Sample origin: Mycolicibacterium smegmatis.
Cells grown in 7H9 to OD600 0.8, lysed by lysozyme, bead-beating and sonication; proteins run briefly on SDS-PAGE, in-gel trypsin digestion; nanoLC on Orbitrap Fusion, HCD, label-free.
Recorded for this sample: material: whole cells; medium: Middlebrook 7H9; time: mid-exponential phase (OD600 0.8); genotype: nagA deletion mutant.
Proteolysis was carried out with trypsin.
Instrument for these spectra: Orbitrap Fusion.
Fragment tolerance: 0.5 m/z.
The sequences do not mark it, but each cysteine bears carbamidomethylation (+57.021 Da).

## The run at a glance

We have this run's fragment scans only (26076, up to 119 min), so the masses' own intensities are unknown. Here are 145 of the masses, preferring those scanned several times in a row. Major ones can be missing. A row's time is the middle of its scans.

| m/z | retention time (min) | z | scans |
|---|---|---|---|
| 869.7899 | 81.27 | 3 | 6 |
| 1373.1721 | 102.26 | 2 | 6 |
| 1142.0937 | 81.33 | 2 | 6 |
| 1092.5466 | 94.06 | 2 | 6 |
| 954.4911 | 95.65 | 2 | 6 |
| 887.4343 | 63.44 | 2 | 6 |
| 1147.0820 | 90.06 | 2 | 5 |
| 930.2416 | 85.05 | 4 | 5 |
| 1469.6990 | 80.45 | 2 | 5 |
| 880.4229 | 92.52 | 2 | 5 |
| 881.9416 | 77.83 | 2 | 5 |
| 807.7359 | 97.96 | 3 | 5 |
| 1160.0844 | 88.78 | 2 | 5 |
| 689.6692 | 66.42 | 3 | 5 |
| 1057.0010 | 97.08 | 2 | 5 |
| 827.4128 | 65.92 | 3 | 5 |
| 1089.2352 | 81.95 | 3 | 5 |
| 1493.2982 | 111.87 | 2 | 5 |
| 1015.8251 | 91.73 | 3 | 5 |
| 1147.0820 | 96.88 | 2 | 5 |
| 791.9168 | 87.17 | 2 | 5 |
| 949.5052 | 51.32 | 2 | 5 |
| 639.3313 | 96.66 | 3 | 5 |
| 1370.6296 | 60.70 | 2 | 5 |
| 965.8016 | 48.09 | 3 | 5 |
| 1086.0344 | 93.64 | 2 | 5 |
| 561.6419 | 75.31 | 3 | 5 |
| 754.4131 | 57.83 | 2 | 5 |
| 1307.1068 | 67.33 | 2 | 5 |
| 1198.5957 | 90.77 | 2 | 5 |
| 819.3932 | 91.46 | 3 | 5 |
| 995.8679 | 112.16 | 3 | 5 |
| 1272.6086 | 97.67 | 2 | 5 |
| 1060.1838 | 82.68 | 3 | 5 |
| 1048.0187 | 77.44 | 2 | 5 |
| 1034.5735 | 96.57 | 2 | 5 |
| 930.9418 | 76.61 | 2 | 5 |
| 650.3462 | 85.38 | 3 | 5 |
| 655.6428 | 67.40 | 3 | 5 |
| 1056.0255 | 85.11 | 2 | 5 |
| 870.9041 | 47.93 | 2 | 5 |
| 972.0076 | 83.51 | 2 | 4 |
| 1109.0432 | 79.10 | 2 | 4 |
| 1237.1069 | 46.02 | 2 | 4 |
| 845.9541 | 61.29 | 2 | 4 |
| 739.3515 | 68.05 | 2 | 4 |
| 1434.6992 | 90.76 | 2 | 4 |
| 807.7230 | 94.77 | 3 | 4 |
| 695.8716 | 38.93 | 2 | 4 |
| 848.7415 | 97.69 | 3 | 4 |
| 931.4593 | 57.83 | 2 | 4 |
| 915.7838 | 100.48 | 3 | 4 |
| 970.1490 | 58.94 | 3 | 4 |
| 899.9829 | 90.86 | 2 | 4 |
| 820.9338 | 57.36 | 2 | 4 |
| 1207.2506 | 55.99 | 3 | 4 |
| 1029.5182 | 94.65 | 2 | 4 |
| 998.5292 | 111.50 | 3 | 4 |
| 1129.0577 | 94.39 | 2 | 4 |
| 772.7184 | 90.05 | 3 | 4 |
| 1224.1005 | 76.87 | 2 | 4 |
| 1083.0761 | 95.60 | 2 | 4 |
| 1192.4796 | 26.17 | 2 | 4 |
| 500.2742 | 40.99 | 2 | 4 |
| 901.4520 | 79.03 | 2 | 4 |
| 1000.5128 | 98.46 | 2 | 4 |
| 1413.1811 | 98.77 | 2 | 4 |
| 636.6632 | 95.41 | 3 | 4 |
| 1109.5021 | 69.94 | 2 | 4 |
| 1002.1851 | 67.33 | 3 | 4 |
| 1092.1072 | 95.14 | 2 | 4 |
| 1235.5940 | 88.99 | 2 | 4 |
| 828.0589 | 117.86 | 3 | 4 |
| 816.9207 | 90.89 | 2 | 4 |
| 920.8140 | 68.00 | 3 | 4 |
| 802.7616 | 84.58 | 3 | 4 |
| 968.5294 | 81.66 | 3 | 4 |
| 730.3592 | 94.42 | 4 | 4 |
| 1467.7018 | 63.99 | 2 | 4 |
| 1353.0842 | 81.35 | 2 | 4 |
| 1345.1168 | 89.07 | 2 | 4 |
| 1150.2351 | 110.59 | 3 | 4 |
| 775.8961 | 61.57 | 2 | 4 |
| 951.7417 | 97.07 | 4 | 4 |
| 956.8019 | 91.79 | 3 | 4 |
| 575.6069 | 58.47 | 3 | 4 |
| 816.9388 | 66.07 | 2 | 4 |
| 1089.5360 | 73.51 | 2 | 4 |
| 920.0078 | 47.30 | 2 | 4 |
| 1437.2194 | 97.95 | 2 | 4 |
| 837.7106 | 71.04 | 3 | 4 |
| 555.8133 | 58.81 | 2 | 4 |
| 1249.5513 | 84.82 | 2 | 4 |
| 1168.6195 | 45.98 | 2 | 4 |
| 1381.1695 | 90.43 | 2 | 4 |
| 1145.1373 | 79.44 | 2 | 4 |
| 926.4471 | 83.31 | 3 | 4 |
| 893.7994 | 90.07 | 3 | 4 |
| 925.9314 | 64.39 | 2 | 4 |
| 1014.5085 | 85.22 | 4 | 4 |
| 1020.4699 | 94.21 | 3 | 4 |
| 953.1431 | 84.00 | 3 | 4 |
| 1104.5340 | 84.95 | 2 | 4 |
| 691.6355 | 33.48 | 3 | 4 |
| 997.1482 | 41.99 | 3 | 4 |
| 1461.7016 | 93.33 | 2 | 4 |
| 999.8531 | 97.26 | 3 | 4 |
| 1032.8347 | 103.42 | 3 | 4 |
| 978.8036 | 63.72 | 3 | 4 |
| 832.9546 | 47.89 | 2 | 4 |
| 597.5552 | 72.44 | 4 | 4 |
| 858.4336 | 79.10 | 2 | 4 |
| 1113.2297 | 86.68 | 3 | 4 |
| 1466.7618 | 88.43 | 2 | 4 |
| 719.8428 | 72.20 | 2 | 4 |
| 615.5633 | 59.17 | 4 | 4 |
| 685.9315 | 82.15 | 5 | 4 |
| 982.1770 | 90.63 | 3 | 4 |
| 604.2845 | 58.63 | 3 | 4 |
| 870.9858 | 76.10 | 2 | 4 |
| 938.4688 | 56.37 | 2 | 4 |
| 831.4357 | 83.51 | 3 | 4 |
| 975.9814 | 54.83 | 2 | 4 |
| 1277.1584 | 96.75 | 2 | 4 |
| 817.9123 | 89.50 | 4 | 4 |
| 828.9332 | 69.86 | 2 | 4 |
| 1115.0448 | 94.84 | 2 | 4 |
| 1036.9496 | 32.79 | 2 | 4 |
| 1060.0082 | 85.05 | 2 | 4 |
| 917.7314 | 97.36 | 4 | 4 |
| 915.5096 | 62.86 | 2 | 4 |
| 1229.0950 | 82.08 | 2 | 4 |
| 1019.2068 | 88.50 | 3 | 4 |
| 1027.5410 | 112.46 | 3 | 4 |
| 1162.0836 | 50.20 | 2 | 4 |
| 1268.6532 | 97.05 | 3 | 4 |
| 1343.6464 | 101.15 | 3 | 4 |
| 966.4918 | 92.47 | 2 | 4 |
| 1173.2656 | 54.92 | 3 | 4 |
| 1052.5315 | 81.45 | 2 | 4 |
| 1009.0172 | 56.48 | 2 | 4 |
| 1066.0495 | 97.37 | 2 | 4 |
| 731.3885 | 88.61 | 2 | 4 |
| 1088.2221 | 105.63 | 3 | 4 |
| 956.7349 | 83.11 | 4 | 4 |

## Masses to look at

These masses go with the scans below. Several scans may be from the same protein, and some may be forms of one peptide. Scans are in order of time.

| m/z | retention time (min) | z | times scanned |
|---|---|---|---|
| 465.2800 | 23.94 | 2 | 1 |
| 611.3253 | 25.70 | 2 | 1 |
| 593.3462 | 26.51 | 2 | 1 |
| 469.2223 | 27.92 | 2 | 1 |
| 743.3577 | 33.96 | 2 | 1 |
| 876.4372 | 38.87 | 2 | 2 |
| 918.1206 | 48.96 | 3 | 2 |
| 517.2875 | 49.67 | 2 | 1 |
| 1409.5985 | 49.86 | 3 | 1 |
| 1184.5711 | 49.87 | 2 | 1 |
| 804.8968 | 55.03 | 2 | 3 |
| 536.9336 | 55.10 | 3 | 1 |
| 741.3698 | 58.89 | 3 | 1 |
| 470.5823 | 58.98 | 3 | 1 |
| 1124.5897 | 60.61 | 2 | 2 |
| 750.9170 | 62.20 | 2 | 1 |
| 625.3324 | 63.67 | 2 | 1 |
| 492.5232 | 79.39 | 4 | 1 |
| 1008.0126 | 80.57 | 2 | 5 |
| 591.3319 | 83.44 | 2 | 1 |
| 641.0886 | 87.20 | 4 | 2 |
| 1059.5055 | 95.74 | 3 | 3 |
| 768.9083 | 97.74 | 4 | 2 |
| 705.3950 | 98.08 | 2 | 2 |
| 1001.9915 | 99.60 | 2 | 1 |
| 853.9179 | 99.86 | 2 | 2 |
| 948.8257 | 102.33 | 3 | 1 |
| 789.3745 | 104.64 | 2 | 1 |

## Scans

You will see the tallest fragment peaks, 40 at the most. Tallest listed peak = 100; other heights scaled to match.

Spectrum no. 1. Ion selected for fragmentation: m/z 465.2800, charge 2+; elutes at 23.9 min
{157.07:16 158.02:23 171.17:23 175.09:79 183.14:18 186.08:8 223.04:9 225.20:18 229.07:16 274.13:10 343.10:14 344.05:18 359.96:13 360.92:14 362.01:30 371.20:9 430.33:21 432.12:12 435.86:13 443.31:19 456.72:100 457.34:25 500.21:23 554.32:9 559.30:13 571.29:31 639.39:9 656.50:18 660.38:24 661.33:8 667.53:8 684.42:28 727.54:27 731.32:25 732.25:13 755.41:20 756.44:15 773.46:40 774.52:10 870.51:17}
Peaks accounted for: 175.09 y1 +R, 430.33 y4 +ALA, 559.30 y5 +E, 660.38 y6 +T, 773.46 y7 +L, 371.20 b3 +RLT, 500.21 b4 +E, 571.29 b5 +A, 684.42 b6 +L, 755.41 b7 +A, 157.07 y1-H2O, 554.32 b5-NH3, 667.53 b6-NH3, 456.72 parent-H2O 2+, 661.33 y6 M+1, 774.52 y7 M+1
Interpretation: RLTEALAR [99%]
Protein: Ribonuclease E (rne, A0R152)

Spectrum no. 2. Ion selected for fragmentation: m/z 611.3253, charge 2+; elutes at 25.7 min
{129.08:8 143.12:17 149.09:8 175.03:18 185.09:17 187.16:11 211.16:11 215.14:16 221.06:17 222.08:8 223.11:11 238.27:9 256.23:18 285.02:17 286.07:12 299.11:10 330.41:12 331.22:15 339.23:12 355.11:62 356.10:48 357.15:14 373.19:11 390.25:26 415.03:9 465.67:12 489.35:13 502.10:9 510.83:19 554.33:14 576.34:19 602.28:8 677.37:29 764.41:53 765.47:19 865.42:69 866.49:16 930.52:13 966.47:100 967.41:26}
Peaks accounted for: 175.03 y1 +R, 390.25 y4 +GGT, 489.35 y5 +V, 576.34 y6 +S, 677.37 y7 +T, 764.41 y8 +S, 865.42 y9 +T, 966.47 y10 +T, 143.12 b2 +AA, 256.23 b3 +I, 373.19 y4-NH3, 238.27 b3-H2O, 339.23 b4-H2O, 602.28 parent-H2O 2+, 765.47 y8 M+1, 866.49 y9 M+1, 967.41 y10 M+1
Interpretation: AAITTSTSVGGTR [99%]
Protein: Endoribonuclease L-PSP family protein (MSMEG_6875, A0R7D9)

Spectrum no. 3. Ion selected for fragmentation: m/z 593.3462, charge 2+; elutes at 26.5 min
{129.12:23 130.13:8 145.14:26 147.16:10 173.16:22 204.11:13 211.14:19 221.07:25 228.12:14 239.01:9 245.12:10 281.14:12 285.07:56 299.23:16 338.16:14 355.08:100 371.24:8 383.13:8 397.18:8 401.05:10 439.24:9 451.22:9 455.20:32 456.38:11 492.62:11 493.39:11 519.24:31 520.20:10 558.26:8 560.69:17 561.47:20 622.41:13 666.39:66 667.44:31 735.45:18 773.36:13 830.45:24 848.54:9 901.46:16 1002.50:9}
Peaks accounted for: 371.24 y3 +PVR, 622.41 y5 +NH, 735.45 y6 +I, 848.54 y7 +L, 338.16 b3 +SLH, 451.22 b4 +L, 173.16 a2
Interpretation: SLHLINHPVR [90%]
Protein: Oxidoreductase (MSMEG_1566, A0QSQ7)

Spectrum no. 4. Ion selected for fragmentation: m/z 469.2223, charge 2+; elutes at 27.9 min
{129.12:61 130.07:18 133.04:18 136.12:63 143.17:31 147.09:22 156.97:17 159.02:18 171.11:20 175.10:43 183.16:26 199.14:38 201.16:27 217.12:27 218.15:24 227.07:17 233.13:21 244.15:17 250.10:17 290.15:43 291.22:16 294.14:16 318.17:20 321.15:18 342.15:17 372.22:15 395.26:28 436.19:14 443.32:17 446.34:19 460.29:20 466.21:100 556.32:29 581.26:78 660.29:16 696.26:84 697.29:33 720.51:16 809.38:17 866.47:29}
Peaks accounted for: 175.10 y1 +R, 395.26 y3 +GY, 466.21 y4 +A, 581.26 y5 +D, 696.26 y6 +D, 809.38 y7 +L, 866.47 y8 +G, 129.12 b2 +AG, 321.15 y2-NH3, 460.29 parent-H2O 2+, 136.12 Y immonium, 697.29 y6 M+1
Interpretation: AGLDDAGYR [99%]
Protein: Glucose-6-phosphate 1-dehydrogenase (zwf, A0QP90)

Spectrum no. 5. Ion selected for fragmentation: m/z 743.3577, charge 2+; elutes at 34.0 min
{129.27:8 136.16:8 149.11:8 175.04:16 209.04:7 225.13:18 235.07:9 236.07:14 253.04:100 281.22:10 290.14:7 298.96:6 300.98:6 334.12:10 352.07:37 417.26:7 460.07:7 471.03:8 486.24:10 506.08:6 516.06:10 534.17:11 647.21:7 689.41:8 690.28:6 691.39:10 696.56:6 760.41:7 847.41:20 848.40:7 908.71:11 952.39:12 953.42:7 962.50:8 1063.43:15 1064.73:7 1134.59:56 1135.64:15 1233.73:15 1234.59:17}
Peaks accounted for: 175.04 y1 +R, 689.41 y5, 760.41 y6 +A, 847.41 y7 +S, 962.50 y8 +D, 1063.43 y9 +T, 1134.59 y10 +A, 1233.73 y11 +V, 253.04 b2 +DH, 352.07 b3 +V, 486.24 y4-NH3, 235.07 b2-H2O, 236.07 b2-NH3, 334.12 b3-H2O, 506.08 b5-H2O, 225.13 a2, 848.40 y7 M+1, 1135.64 y10 M+1
Interpretation: DHVATDSAWTVQR [99%]
Protein: amidase (MSMEG_3505, A0QY21)

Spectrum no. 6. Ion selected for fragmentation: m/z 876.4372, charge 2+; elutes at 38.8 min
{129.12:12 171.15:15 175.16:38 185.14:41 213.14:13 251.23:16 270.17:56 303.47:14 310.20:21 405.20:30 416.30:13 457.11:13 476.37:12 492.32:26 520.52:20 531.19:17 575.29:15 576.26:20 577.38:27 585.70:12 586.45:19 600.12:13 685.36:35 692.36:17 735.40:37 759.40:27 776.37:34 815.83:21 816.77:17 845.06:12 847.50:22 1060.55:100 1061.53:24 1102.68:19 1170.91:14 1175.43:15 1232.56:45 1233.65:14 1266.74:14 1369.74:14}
Peaks accounted for: 175.16 y1 +R, 735.40 y8, 1060.55 y11 +PID, 1175.43 y12 +D, 1232.56 y13 +G, 1369.74 y14 +H, 685.36 y14 2+, 171.15 b2 +GI, 270.17 b3 +V, 520.52 b5 +LH, 692.36 b7 +GD, 492.32 a5, 577.38 b6 or y6, 1061.53 y11 M+1, 1233.65 y13 M+1
Interpretation: GIVLHGDPIDSASSNGGR [99%]
Protein: Ribonuclease E (rne, A0R152)

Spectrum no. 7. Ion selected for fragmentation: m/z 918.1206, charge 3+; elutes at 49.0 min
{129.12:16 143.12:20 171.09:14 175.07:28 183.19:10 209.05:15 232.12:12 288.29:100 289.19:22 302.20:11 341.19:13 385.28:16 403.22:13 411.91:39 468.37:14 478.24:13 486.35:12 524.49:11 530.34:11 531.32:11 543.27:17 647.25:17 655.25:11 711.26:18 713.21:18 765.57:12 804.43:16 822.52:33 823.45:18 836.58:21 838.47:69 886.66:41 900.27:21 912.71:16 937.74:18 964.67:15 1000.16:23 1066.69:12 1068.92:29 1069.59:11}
Peaks accounted for: 175.07 y1 +R, 288.29 y2 +L, 531.32 y4 +KD, 765.57 y6 +PH, 822.52 y7 +G, 411.91 y7 2+, 937.74 y8 +D, 711.26 y12 2+, 964.67 y16 2+, 1000.16 y17 2+ +A, 1068.92 y18 2+ +H, 171.09 b2 +GL, 302.20 b3 +M, 804.43 y7-H2O, 486.35 b5-H2O, 143.12 a2, 385.28 b4-H2O or y3-H2O, 403.22 y3 or b4, 823.45 y7 M+1
Interpretation: GLMTTIHAYTQDQNLQDGPHKDLR [99%]
Protein: Glyceraldehyde-3-phosphate dehydrogenase (gapA, A0QWW2)

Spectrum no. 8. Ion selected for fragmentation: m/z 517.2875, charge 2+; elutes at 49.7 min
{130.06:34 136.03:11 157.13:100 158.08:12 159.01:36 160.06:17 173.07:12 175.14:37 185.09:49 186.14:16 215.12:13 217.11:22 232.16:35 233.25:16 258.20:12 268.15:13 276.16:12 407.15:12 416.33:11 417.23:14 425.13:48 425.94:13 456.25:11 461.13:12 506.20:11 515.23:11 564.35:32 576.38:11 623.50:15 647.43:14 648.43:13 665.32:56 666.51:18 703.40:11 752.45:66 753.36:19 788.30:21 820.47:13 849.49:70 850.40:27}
Peaks accounted for: 175.14 y1 +R, 417.23 y3 +IE, 564.35 y4 +F, 665.32 y5 +T, 752.45 y6 +S, 849.49 y7 +P, 425.13 y7 2+, 185.09 b2 +AL, 157.13 a2 or y1-H2O, 666.51 y5 M+1, 753.36 y6 M+1, 850.40 y7 M+1
Interpretation: ALPSTFIER [99%]
Protein: Endoribonuclease L-PSP family protein (MSMEG_6875, A0R7D9)

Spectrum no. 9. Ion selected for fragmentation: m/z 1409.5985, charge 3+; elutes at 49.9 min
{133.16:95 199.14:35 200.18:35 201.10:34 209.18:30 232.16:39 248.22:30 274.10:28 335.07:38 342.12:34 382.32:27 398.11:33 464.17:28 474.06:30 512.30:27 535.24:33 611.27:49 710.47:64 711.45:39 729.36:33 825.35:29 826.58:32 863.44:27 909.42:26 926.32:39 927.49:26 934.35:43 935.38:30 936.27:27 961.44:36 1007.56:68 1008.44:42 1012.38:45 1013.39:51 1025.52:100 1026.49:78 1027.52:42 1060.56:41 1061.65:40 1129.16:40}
Peaks accounted for: none made
Interpretation: no peptide assigned

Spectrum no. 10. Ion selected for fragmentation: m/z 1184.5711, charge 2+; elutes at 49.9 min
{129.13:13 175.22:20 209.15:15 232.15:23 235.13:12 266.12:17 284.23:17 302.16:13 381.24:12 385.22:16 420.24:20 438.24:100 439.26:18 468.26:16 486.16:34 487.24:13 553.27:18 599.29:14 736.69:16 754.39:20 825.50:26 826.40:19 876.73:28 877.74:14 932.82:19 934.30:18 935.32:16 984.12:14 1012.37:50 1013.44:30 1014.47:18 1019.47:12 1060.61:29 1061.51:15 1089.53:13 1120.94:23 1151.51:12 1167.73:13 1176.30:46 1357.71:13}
Compared with scan 7, the neutral mass is about 384.21 Da lighter. Shared peaks include scan 7's b3. Moved by the same mass, divided by the ion's charge: that scan's y6 to 381.24 (y3 here), y7 to 438.24 (y4 here), y8 to 553.27 (y5 here), y18 2+ to 876.73 (y15 2+ here).
Peaks accounted for: 381.24 y3 +PHK, 438.24 y4 +G, 553.27 y5 +D, 1151.51 y10, 876.73 y15 2+, 302.16 b3 +GLM, 754.39 b7, 825.50 b8 +A, 1089.53 b10 +YT, 129.13 y1-H2O, 266.12 y2-H2O, 420.24 y4-H2O, 1019.47 y9-NH3, 385.22 b4-H2O, 486.16 b5-H2O, 599.29 b6-H2O, 284.23 y2 or b3-H2O, 439.26 y4 M+1, 487.24 b5-H2O M+1
Interpretation: GLMTTIHAYTQDQNLQDGPHK [99%]
Protein: Glyceraldehyde-3-phosphate dehydrogenase (gapA, A0QWW2)

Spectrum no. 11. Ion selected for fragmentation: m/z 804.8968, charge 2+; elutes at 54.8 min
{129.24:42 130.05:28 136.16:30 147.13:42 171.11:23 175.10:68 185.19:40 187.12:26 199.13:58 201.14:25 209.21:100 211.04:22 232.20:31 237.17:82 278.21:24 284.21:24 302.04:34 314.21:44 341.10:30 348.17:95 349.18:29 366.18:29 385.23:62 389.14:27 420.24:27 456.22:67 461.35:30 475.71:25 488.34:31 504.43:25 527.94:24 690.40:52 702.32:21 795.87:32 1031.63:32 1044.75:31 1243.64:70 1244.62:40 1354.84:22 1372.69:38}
Peaks accounted for: 175.10 y1 +R, 389.14 y3 +VD, 488.34 y4 +V, 690.40 y6 +SD, 1031.63 y9 +LLD, 1243.64 y11 +PD, 1372.69 y12 +E, 237.17 b2 +HV, 366.18 b3 +E, 348.17 b3-H2O, 209.21 a2, 795.87 parent-H2O 2+, 1244.62 y11 M+1
Interpretation: HVEPDLLDSDVVDR [99%]
Protein: Glucose-6-phosphate 1-dehydrogenase (zwf, A0QP90)

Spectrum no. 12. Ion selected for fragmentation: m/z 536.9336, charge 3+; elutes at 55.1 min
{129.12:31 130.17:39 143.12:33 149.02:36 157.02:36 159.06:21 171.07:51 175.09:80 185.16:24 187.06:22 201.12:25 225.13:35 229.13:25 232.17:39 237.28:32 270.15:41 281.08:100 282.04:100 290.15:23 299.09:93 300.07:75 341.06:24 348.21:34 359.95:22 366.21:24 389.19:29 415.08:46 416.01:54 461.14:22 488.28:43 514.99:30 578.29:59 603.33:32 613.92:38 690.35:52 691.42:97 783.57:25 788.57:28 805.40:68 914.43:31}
The same neutral mass as scan 11, in a different charge state and at about the same time. Recurring here: scan 11's b2, b3, y1, y3, y4 and y6.
Peaks accounted for: 175.09 y1 +R, 290.15 y2 +D, 389.19 y3 +V, 488.28 y4 +V, 603.33 y5 +D, 690.35 y6 +S, 805.40 y7 +D, 237.28 b2 +HV, 366.21 b3 +E, 232.17 b4 2+ +P, 578.29 b5 +D, 691.42 b6 +L, 348.21 b3-H2O
Interpretation: HVEPDLLDSDVVDR [99%]
Protein: Glucose-6-phosphate 1-dehydrogenase (zwf, A0QP90)

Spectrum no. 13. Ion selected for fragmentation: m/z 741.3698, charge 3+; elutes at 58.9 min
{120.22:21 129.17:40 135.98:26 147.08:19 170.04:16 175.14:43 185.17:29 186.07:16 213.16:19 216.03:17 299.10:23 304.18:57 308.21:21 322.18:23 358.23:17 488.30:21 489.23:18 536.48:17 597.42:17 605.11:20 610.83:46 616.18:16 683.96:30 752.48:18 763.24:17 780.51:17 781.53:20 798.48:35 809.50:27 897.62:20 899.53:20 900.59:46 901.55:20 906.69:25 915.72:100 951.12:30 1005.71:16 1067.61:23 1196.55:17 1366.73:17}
Peaks accounted for: 597.42 y5, 299.10 y5 2+, 798.48 y7 +NS, 897.62 y8 +V, 1067.61 y10 +GL, 1196.55 y11 +E, 1366.73 y13 +GL, 683.96 y13 2+, 752.48 y14 2+ +H, 809.50 y16 2+ +GG, 915.72 y18 2+ +PD, 610.83 y18 3+, 951.12 y19 2+ +A, 322.18 b3 +SSF, 780.51 y7-H2O, 906.69 y18-H2O 2+, 304.18 b3-H2O, 147.08 a2, 175.14 y1 or b2, 120.22 F immonium
Interpretation: SSFAPDGGHGLEGLVNSHALTR [99%]
Protein: amidase (MSMEG_3505, A0QY21)

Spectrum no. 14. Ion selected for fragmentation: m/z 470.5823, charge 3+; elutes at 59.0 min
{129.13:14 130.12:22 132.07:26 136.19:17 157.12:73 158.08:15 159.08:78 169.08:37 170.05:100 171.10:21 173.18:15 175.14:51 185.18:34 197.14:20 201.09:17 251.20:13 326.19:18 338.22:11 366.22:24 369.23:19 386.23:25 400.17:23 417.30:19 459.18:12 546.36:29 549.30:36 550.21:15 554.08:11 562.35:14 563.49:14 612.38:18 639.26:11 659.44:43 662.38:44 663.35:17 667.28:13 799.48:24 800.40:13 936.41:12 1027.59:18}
Peaks accounted for: 175.14 y1 +R, 386.23 y3 +PN, 549.30 y4 +Y, 662.38 y5 +I, 799.48 y6 +H, 400.17 y6 2+, 1027.59 y8 +EV, 612.38 y10 2+ +PV, 157.12 y1-H2O, 369.23 y3-NH3, 136.19 Y immonium, 159.08 W immonium, 550.21 y4 M+1, 663.35 y5 M+1, 800.40 y6 M+1
Interpretation: WPVEVHIYPNR [99%]
Protein: Galactose-1-phosphate uridylyltransferase (galTa, I7FMX0)

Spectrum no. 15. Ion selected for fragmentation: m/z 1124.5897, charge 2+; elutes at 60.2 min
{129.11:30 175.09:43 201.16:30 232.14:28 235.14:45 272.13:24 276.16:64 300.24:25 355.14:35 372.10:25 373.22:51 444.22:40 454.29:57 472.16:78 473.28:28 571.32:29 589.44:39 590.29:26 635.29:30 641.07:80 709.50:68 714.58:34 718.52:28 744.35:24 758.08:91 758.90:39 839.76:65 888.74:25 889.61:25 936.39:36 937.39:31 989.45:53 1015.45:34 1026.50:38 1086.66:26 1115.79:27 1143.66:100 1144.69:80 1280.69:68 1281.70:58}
Peaks accounted for: 175.09 y1 +R, 276.16 y2 +T, 589.44 y5 +AIE, 718.52 y6 +E, 1015.45 y9 +ALI, 1086.66 y10 +A, 1143.66 y11 +G, 1280.69 y12 +H, 641.07 y12 2+, 758.08 y14 2+ +PH, 839.76 y15 2+ +Y, 272.13 b3 +VGD, 373.22 b4 +T, 472.16 b5 +V, 571.32 b6 +V, 355.14 b4-H2O, 454.29 b5-H2O, 129.11 a2, 444.22 a5, 709.50 y13 2+ or b14 2+, 1115.79 parent-H2O 2+, 473.28 b5 M+1, 1144.69 y11 M+1, 1281.70 y12 M+1
Interpretation: VGDTVVYPHHGAALIEAIETR [99%]
Protein: RNA polymerase-binding transcription factor CarD (carD, A0R561)

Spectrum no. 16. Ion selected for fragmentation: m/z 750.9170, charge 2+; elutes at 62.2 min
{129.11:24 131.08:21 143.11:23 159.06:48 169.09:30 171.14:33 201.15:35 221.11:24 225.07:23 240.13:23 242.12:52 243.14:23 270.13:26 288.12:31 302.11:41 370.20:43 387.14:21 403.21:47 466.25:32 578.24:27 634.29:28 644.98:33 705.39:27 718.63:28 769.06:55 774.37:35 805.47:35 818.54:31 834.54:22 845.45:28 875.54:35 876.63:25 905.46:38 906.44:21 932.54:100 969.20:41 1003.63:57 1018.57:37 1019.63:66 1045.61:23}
Peaks accounted for: 634.29 y6, 705.39 y7 +A, 834.54 y8 +E, 905.46 y9 +A, 1018.57 y10 +L, 242.12 b2 +LQ, 370.20 b3 +Q, 129.11 y1-H2O, 225.07 b2-NH3, 466.25 b4-NH3, 578.24 b5-H2O, 906.44 y9 M+1
Interpretation: LQQLLAEAGTSLEK [99%]
Protein: Endoribonuclease L-PSP family protein (MSMEG_6875, A0R7D9)

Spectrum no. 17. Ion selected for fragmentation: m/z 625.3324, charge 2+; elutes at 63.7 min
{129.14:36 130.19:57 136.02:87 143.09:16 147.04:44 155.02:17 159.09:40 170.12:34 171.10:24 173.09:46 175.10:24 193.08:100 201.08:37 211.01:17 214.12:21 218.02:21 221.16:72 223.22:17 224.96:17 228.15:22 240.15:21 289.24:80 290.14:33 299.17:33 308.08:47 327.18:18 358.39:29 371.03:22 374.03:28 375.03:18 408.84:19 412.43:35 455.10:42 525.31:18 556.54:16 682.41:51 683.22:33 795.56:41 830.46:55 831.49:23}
Peaks accounted for: 175.10 y1 +R, 682.41 y6, 795.56 y7 +L, 327.18 b2 +YY, 455.10 b3 +Q, 299.17 a2
Interpretation: YYQLPLPAER [99%]
Protein: Oxidoreductase (MSMEG_1566, A0QSQ7)

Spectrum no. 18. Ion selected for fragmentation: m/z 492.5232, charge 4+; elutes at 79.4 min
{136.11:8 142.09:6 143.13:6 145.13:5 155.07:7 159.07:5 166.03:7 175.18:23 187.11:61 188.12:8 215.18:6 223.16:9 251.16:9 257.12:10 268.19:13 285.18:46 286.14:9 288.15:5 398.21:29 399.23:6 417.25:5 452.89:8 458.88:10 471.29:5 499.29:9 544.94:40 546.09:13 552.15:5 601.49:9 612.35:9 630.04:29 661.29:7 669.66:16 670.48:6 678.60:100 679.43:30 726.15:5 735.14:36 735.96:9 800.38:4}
Peaks accounted for: 175.18 y1 +R, 417.25 y3 +LE, 661.29 y5 +DE, 458.88 y7 2+ +VR, 544.94 y9 2+ +TA, 601.49 y10 2+ +L, 630.04 y11 2+ +G, 678.60 y12 2+ +P, 735.14 y13 2+ +L, 215.18 b2 +TI, 499.29 b4 +FH, 612.35 b5 +L, 800.38 y6-NH3, 187.11 a2, 471.29 a4
Interpretation: TIFHLPGLTAVRDELER [99%]
Protein: Formyltetrahydrofolate deformylase (purU, I7FIK2)

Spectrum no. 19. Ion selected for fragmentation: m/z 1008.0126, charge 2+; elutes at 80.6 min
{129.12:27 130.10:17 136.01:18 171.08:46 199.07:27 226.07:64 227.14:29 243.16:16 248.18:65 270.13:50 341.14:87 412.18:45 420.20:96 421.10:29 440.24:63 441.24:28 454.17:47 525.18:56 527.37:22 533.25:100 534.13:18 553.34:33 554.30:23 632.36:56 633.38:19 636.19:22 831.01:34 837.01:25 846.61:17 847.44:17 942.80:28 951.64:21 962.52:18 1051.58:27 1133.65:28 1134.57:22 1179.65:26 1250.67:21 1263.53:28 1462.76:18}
Peaks accounted for: 248.18 y2 +TK, 420.20 y4 +GD, 533.25 y5 +I, 632.36 y6 +V, 846.61 y8 +TI, 1133.65 y11 +GDD, 1462.76 y14 +SLE, 951.64 y18 2+, 454.17 b4, 553.34 b5 +V, 129.12 y1-H2O, 421.10 y4 M+1, 534.13 y5 M+1, 633.38 y6 M+1, 1134.57 y11 M+1
Interpretation: LPQDVSLEGDDTIVIGDTK [99%]
Protein: Glyceraldehyde-3-phosphate dehydrogenase (gapA, A0QWW2)

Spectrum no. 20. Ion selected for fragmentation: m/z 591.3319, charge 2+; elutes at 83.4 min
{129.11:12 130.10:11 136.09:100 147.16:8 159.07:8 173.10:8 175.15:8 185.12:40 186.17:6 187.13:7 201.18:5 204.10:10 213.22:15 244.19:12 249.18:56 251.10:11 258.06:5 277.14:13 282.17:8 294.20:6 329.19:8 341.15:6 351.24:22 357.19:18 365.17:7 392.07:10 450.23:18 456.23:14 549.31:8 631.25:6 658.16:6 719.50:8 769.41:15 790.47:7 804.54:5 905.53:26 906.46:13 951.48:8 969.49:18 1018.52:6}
Peaks accounted for: 147.16 y1 +K, 204.10 y2 +G, 351.24 y3 +F, 450.23 y4 +V, 549.31 y5 +V, 719.50 y7 +GL, 790.47 y8 +A, 905.53 y9 +D, 277.14 b2 +YL, 392.07 b3 +D, 129.11 y1-H2O, 187.13 y2-NH3, 249.18 a2, 906.46 y9 M+1
Interpretation: YLDAGLVVFGK [99%]
Protein: amidase (MSMEG_3505, A0QY21)

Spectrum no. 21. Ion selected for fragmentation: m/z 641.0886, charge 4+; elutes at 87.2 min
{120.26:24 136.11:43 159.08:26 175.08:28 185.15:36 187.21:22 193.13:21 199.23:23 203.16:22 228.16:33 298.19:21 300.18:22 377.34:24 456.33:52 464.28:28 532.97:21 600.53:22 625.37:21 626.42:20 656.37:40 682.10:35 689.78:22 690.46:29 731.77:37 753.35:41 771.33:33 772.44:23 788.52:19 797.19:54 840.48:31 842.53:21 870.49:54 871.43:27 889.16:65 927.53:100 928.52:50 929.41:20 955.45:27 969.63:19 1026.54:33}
Peaks accounted for: 175.08 y1 +R, 927.53 y8, 464.28 y8 2+, 532.97 y9 2+ +H, 625.37 y11 2+ +AN, 682.10 y12 2+ +I, 731.77 y13 2+ +V, 797.19 y14 2+ +M, 456.33 b4, 771.33 b7 +PMS, 870.49 b8 +V, 969.63 b9 +V, 600.53 b11 2+ +MV, 842.53 a8, 656.37 a6 or b12 2+, 871.43 b8 M+1, 928.52 y8 M+1
Interpretation: RGELPMSVVMVIANHPDLAEQVR [99%]
Protein: Formyltetrahydrofolate deformylase (purU, I7FIK2)

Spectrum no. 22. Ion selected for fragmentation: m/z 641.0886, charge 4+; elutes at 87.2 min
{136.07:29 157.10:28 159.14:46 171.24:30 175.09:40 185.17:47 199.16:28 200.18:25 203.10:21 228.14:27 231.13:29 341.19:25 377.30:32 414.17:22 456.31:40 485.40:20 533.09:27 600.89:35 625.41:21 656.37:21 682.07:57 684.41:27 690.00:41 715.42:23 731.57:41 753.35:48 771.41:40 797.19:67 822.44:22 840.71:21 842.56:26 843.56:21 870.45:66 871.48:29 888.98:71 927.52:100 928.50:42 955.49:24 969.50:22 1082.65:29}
The same precursor as scan 21 and at about the same time. The peaks in common include that scan's b9, y1, y8, y9 2+, y11 2+, y12 2+, y13 2+ and y14 2+.
Peaks accounted for: 175.09 y1 +R, 715.42 y6, 927.52 y8 +PD, 533.09 y9 2+ +H, 625.41 y11 2+ +AN, 682.07 y12 2+ +I, 731.57 y13 2+ +V, 797.19 y14 2+ +M, 456.31 b4, 684.41 b6 +PM, 771.41 b7 +S, 870.45 b8 +V, 969.50 b9 +V, 485.40 b9 2+, 157.10 y1-H2O, 753.35 b7-H2O, 1082.65 b10-H2O, 656.37 a6, 842.56 a8, 871.48 b8 M+1, 928.50 y8 M+1
Interpretation: RGELPMSVVMVIANHPDLAEQVR [99%]
Protein: Formyltetrahydrofolate deformylase (purU, I7FIK2)

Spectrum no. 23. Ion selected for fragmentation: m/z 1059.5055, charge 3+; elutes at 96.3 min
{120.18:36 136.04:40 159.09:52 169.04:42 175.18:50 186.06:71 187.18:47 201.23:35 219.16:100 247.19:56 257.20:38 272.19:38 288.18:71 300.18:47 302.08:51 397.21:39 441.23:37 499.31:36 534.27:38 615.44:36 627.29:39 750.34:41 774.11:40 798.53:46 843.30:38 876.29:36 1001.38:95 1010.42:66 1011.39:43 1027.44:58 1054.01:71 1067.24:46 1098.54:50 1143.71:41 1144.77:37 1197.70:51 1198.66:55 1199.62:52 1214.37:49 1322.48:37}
Peaks accounted for: 175.18 y1 +R, 288.18 y2 +I, 798.53 y8, 1010.42 y10 +PD, 1198.66 y12 +TS, 1143.71 y23 2+, 247.19 b2 +FV, 219.16 a2, 120.18 F immonium, 136.04 Y immonium, 1011.39 y10 M+1, 1199.62 y12 M+1
Interpretation: FVSVDLTEPSDYAAVGDVLTSPDGGSGHDIR [60%] / none of these [40%]
Protein: Glucose-6-phosphate 1-dehydrogenase (zwf, A0QP90), if the peptide is right

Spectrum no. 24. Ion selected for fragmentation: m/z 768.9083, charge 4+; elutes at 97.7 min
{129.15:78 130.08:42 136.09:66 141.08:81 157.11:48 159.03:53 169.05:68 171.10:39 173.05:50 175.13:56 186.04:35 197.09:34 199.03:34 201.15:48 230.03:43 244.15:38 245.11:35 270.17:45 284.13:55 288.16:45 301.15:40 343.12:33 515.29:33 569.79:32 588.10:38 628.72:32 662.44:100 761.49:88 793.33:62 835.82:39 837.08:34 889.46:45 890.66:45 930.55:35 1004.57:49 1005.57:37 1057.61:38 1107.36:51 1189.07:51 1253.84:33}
Peaks accounted for: 175.13 y1 +R, 288.16 y2 +L, 515.29 y4 +QV, 662.44 y5 +F, 761.49 y6 +V, 889.46 y7 +K, 1004.57 y8 +D, 1057.61 y19 2+, 1107.36 y20 2+ +V, 1189.07 y21 2+ +Y, 835.82 y22 3+ +E, 197.09 b2 +VP, 157.11 y1-H2O, 270.17 y2-H2O, 169.05 a2, 136.09 Y immonium, 1005.57 y8 M+1
Interpretation: VPADNAEYVGVRDVVGQEGLDKVFQVLR [99%]
Protein: RNA polymerase-binding transcription factor CarD (carD, A0R561)

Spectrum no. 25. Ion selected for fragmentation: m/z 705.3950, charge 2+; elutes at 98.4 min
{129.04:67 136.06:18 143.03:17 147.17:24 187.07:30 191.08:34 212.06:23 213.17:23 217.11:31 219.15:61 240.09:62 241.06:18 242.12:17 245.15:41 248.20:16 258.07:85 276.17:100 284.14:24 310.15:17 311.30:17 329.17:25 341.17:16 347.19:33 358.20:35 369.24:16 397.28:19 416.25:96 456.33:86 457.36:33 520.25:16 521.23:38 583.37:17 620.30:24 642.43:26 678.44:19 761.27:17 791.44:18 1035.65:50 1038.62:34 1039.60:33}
Peaks accounted for: 147.17 y1 +K, 416.25 y4 +PAT, 678.44 y6 +YV, 791.44 y7 +I, 1035.65 y9 +PF, 219.15 b2 +AF, 276.17 b3 +G, 129.04 y1-H2O, 258.07 b3-H2O, 191.08 a2, 347.19 a4, 248.20 y2 or a3, 136.06 Y immonium
Interpretation: AFGVPFIYVPATK [99%]
Protein: Formyltetrahydrofolate deformylase (purU, I7FIK2)

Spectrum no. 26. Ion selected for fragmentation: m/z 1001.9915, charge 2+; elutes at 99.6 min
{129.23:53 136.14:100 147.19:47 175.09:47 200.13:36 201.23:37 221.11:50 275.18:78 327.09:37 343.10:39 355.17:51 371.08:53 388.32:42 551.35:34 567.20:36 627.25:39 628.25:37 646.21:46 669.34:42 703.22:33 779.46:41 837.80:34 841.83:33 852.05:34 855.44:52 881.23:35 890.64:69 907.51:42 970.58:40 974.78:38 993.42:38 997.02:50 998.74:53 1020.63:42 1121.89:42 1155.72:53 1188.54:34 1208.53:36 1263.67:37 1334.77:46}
Peaks accounted for: 147.19 y1 +K, 275.18 y3 +AG, 388.32 y4 +L, 551.35 y5 +Y, 779.46 y7 +DL, 907.51 y8 +Q, 1020.63 y9 +I, 1263.67 y11 +DQ, 1334.77 y12 +A, 221.11 b2 +YG, 669.34 b6, 855.44 b8 +AD, 993.42 parent-H2O 2+
Interpretation: YGYGEVADQIQDLYLAGK [99%]
Protein: Oxidoreductase (MSMEG_1566, A0QSQ7)

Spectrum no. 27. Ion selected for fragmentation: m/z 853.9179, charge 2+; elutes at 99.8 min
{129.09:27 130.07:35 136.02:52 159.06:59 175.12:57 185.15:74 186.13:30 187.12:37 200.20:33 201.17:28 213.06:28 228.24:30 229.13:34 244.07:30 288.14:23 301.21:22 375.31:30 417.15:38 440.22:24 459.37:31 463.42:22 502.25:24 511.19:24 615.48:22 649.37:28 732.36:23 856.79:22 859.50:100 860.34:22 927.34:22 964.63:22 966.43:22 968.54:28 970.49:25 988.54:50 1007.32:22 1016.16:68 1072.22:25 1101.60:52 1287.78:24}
Peaks accounted for: 175.12 y1 +R, 463.42 y4 +NSS, 649.37 y5 +W, 859.50 y7 +PL, 988.54 y8 +E, 1101.60 y9 +L, 1287.78 y10 +W, 970.49 y8-H2O, 187.12 b2-H2O, 301.21 b3-H2O, 159.06 W immonium, 860.34 y7 M+1
Interpretation: FGNTWLEPLWNSSR [99%]
Protein: Glucose-6-phosphate 1-dehydrogenase (zwf, A0QP90)

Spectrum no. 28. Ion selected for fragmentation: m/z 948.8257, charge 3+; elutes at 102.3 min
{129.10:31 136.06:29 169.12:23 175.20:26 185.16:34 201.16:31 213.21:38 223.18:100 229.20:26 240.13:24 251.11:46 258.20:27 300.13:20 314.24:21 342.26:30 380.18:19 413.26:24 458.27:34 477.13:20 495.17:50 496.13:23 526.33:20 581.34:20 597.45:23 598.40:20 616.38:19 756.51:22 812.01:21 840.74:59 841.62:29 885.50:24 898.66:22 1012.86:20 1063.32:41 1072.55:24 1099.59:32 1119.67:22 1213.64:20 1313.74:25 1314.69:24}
Peaks accounted for: 885.50 y8, 1099.59 y10 +TI, 1313.74 y12 +TI, 812.01 y15 2+ +PVL, 840.74 y16 2+ +G, 251.11 b2 +SY, 380.18 b3 +E, 495.17 b4 +D, 129.10 y1-H2O, 300.13 y3-H2O, 477.13 b4-H2O, 223.18 a2, 136.06 Y immonium, 1314.69 y12 M+1
Interpretation: SYEDILTEVDGPVLTITINRPEAGNK [90%]
Protein: 1,4-Dihydroxy-2-naphthoate synthase (MSMEI_4015, I7FP41)

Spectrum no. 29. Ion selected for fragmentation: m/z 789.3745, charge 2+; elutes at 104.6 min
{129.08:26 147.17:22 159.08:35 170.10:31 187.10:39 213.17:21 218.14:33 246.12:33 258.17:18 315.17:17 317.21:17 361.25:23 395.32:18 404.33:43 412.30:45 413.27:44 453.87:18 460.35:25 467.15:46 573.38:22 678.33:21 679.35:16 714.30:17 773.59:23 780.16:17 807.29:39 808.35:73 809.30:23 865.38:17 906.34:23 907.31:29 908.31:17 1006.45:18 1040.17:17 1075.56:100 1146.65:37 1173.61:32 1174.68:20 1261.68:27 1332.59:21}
Peaks accounted for: 361.25 y2 +WR, 865.38 y6, 1075.56 y8 +PL, 1146.65 y9 +A, 1261.68 y10 +D, 1332.59 y11 +A, 246.12 b2 +NM, 317.21 b3 +A, 218.14 a2, 780.16 parent-H2O 2+, 159.08 W immonium
Interpretation: NMADAPLFDELWR [99%]
Protein: Endoribonuclease L-PSP family protein (MSMEG_6875, A0R7D9)

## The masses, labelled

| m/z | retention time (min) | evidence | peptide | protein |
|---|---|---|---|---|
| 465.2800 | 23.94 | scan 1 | RLTEALAR | rne |
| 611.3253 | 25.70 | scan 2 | AAITTSTSVGGTR | Endoribonuclease L-PSP family protein (A0R7D9) |
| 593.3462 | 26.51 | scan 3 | SLHLINHPVR | Oxidoreductase (A0QSQ7) |
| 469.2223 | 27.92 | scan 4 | AGLDDAGYR | zwf |
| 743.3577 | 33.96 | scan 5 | DHVATDSAWTVQR | amidase (A0QY21) |
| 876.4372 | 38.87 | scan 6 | GIVLHGDPIDSASSNGGR | rne |
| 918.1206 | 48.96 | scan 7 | GLMTTIHAYTQDQNLQDGPHKDLR | gapA |
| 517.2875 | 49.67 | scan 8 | ALPSTFIER | Endoribonuclease L-PSP family protein (A0R7D9) |
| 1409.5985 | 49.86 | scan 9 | unknown | - |
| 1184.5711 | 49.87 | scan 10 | GLMTTIHAYTQDQNLQDGPHK | gapA |
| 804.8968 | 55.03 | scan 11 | HVEPDLLDSDVVDR | zwf |
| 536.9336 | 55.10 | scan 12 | HVEPDLLDSDVVDR | zwf |
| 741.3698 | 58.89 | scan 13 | SSFAPDGGHGLEGLVNSHALTR | amidase (A0QY21) |
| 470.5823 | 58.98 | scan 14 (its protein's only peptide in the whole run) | WPVEVHIYPNR | galTa (rests on one peptide) |
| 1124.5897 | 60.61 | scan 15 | VGDTVVYPHHGAALIEAIETR | carD |
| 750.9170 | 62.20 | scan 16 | LQQLLAEAGTSLEK | Endoribonuclease L-PSP family protein (A0R7D9) |
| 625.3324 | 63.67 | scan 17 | YYQLPLPAER | Oxidoreductase (A0QSQ7) |
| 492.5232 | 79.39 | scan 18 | TIFHLPGLTAVRDELER | purU |
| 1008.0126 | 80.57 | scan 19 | LPQDVSLEGDDTIVIGDTK | gapA |
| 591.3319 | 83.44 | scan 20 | YLDAGLVVFGK | amidase (A0QY21) |
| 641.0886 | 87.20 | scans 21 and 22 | RGELPMSVVMVIANHPDLAEQVR | purU |
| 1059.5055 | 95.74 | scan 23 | FVSVDLTEPSDYAAVGDVLTSPDGGSGHDIR (uncertain) | zwf, if the peptide is right |
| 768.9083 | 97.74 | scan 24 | VPADNAEYVGVRDVVGQEGLDKVFQVLR | carD |
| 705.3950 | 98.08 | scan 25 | AFGVPFIYVPATK | purU |
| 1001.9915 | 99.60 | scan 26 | YGYGEVADQIQDLYLAGK | Oxidoreductase (A0QSQ7) |
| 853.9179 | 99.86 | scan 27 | FGNTWLEPLWNSSR | zwf |
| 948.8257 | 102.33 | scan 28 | SYEDILTEVDGPVLTITINRPEAGNK | 1,4-Dihydroxy-2-naphthoate synthase (I7FP41) |
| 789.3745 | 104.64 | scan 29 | NMADAPLFDELWR | Endoribonuclease L-PSP family protein (A0R7D9) |

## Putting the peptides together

- Scans 1 and 6: 2 peptides of Ribonuclease E (rne, A0R152). These scans cover residues 754-761 and 803-820 of its 1037 residues.
- Scans 2, 8, 16 and 29: 4 peptides of Endoribonuclease L-PSP family protein (MSMEG_6875, A0R7D9). These scans cover residues 68-81, 233-245 and 344-365 of its 376 residues.
- Scans 3, 17 and 26: 3 peptides of Oxidoreductase (MSMEG_1566, A0QSQ7). These scans cover residues 137-146, 153-162 and 266-283 of its 347 residues.
- Scans 4, 11, 12 and 27: 3 peptides of Glucose-6-phosphate 1-dehydrogenase (zwf, A0QP90). These scans cover residues 52-60, 70-83 and 199-212 of its 495 residues. Scan 23 may belong here too.
- Scans 5, 13 and 20: 3 peptides of amidase (MSMEG_3505, A0QY21). These scans cover residues 105-128 and 205-226 of its 490 residues.
- Scans 7, 10 and 19: 3 peptides of Glyceraldehyde-3-phosphate dehydrogenase (gapA, A0QWW2). These scans cover residues 60-78 and 180-203 of its 340 residues.
- Scans 15 and 24: 2 peptides of RNA polymerase-binding transcription factor CarD (carD, A0R561). These scans cover residues 5-25 and 48-75 of its 162 residues.
- Scans 18, 21, 22 and 25: 3 peptides of Formyltetrahydrofolate deformylase (purU, I7FIK2). These scans cover residues 110-126 and 171-206 of its 343 residues.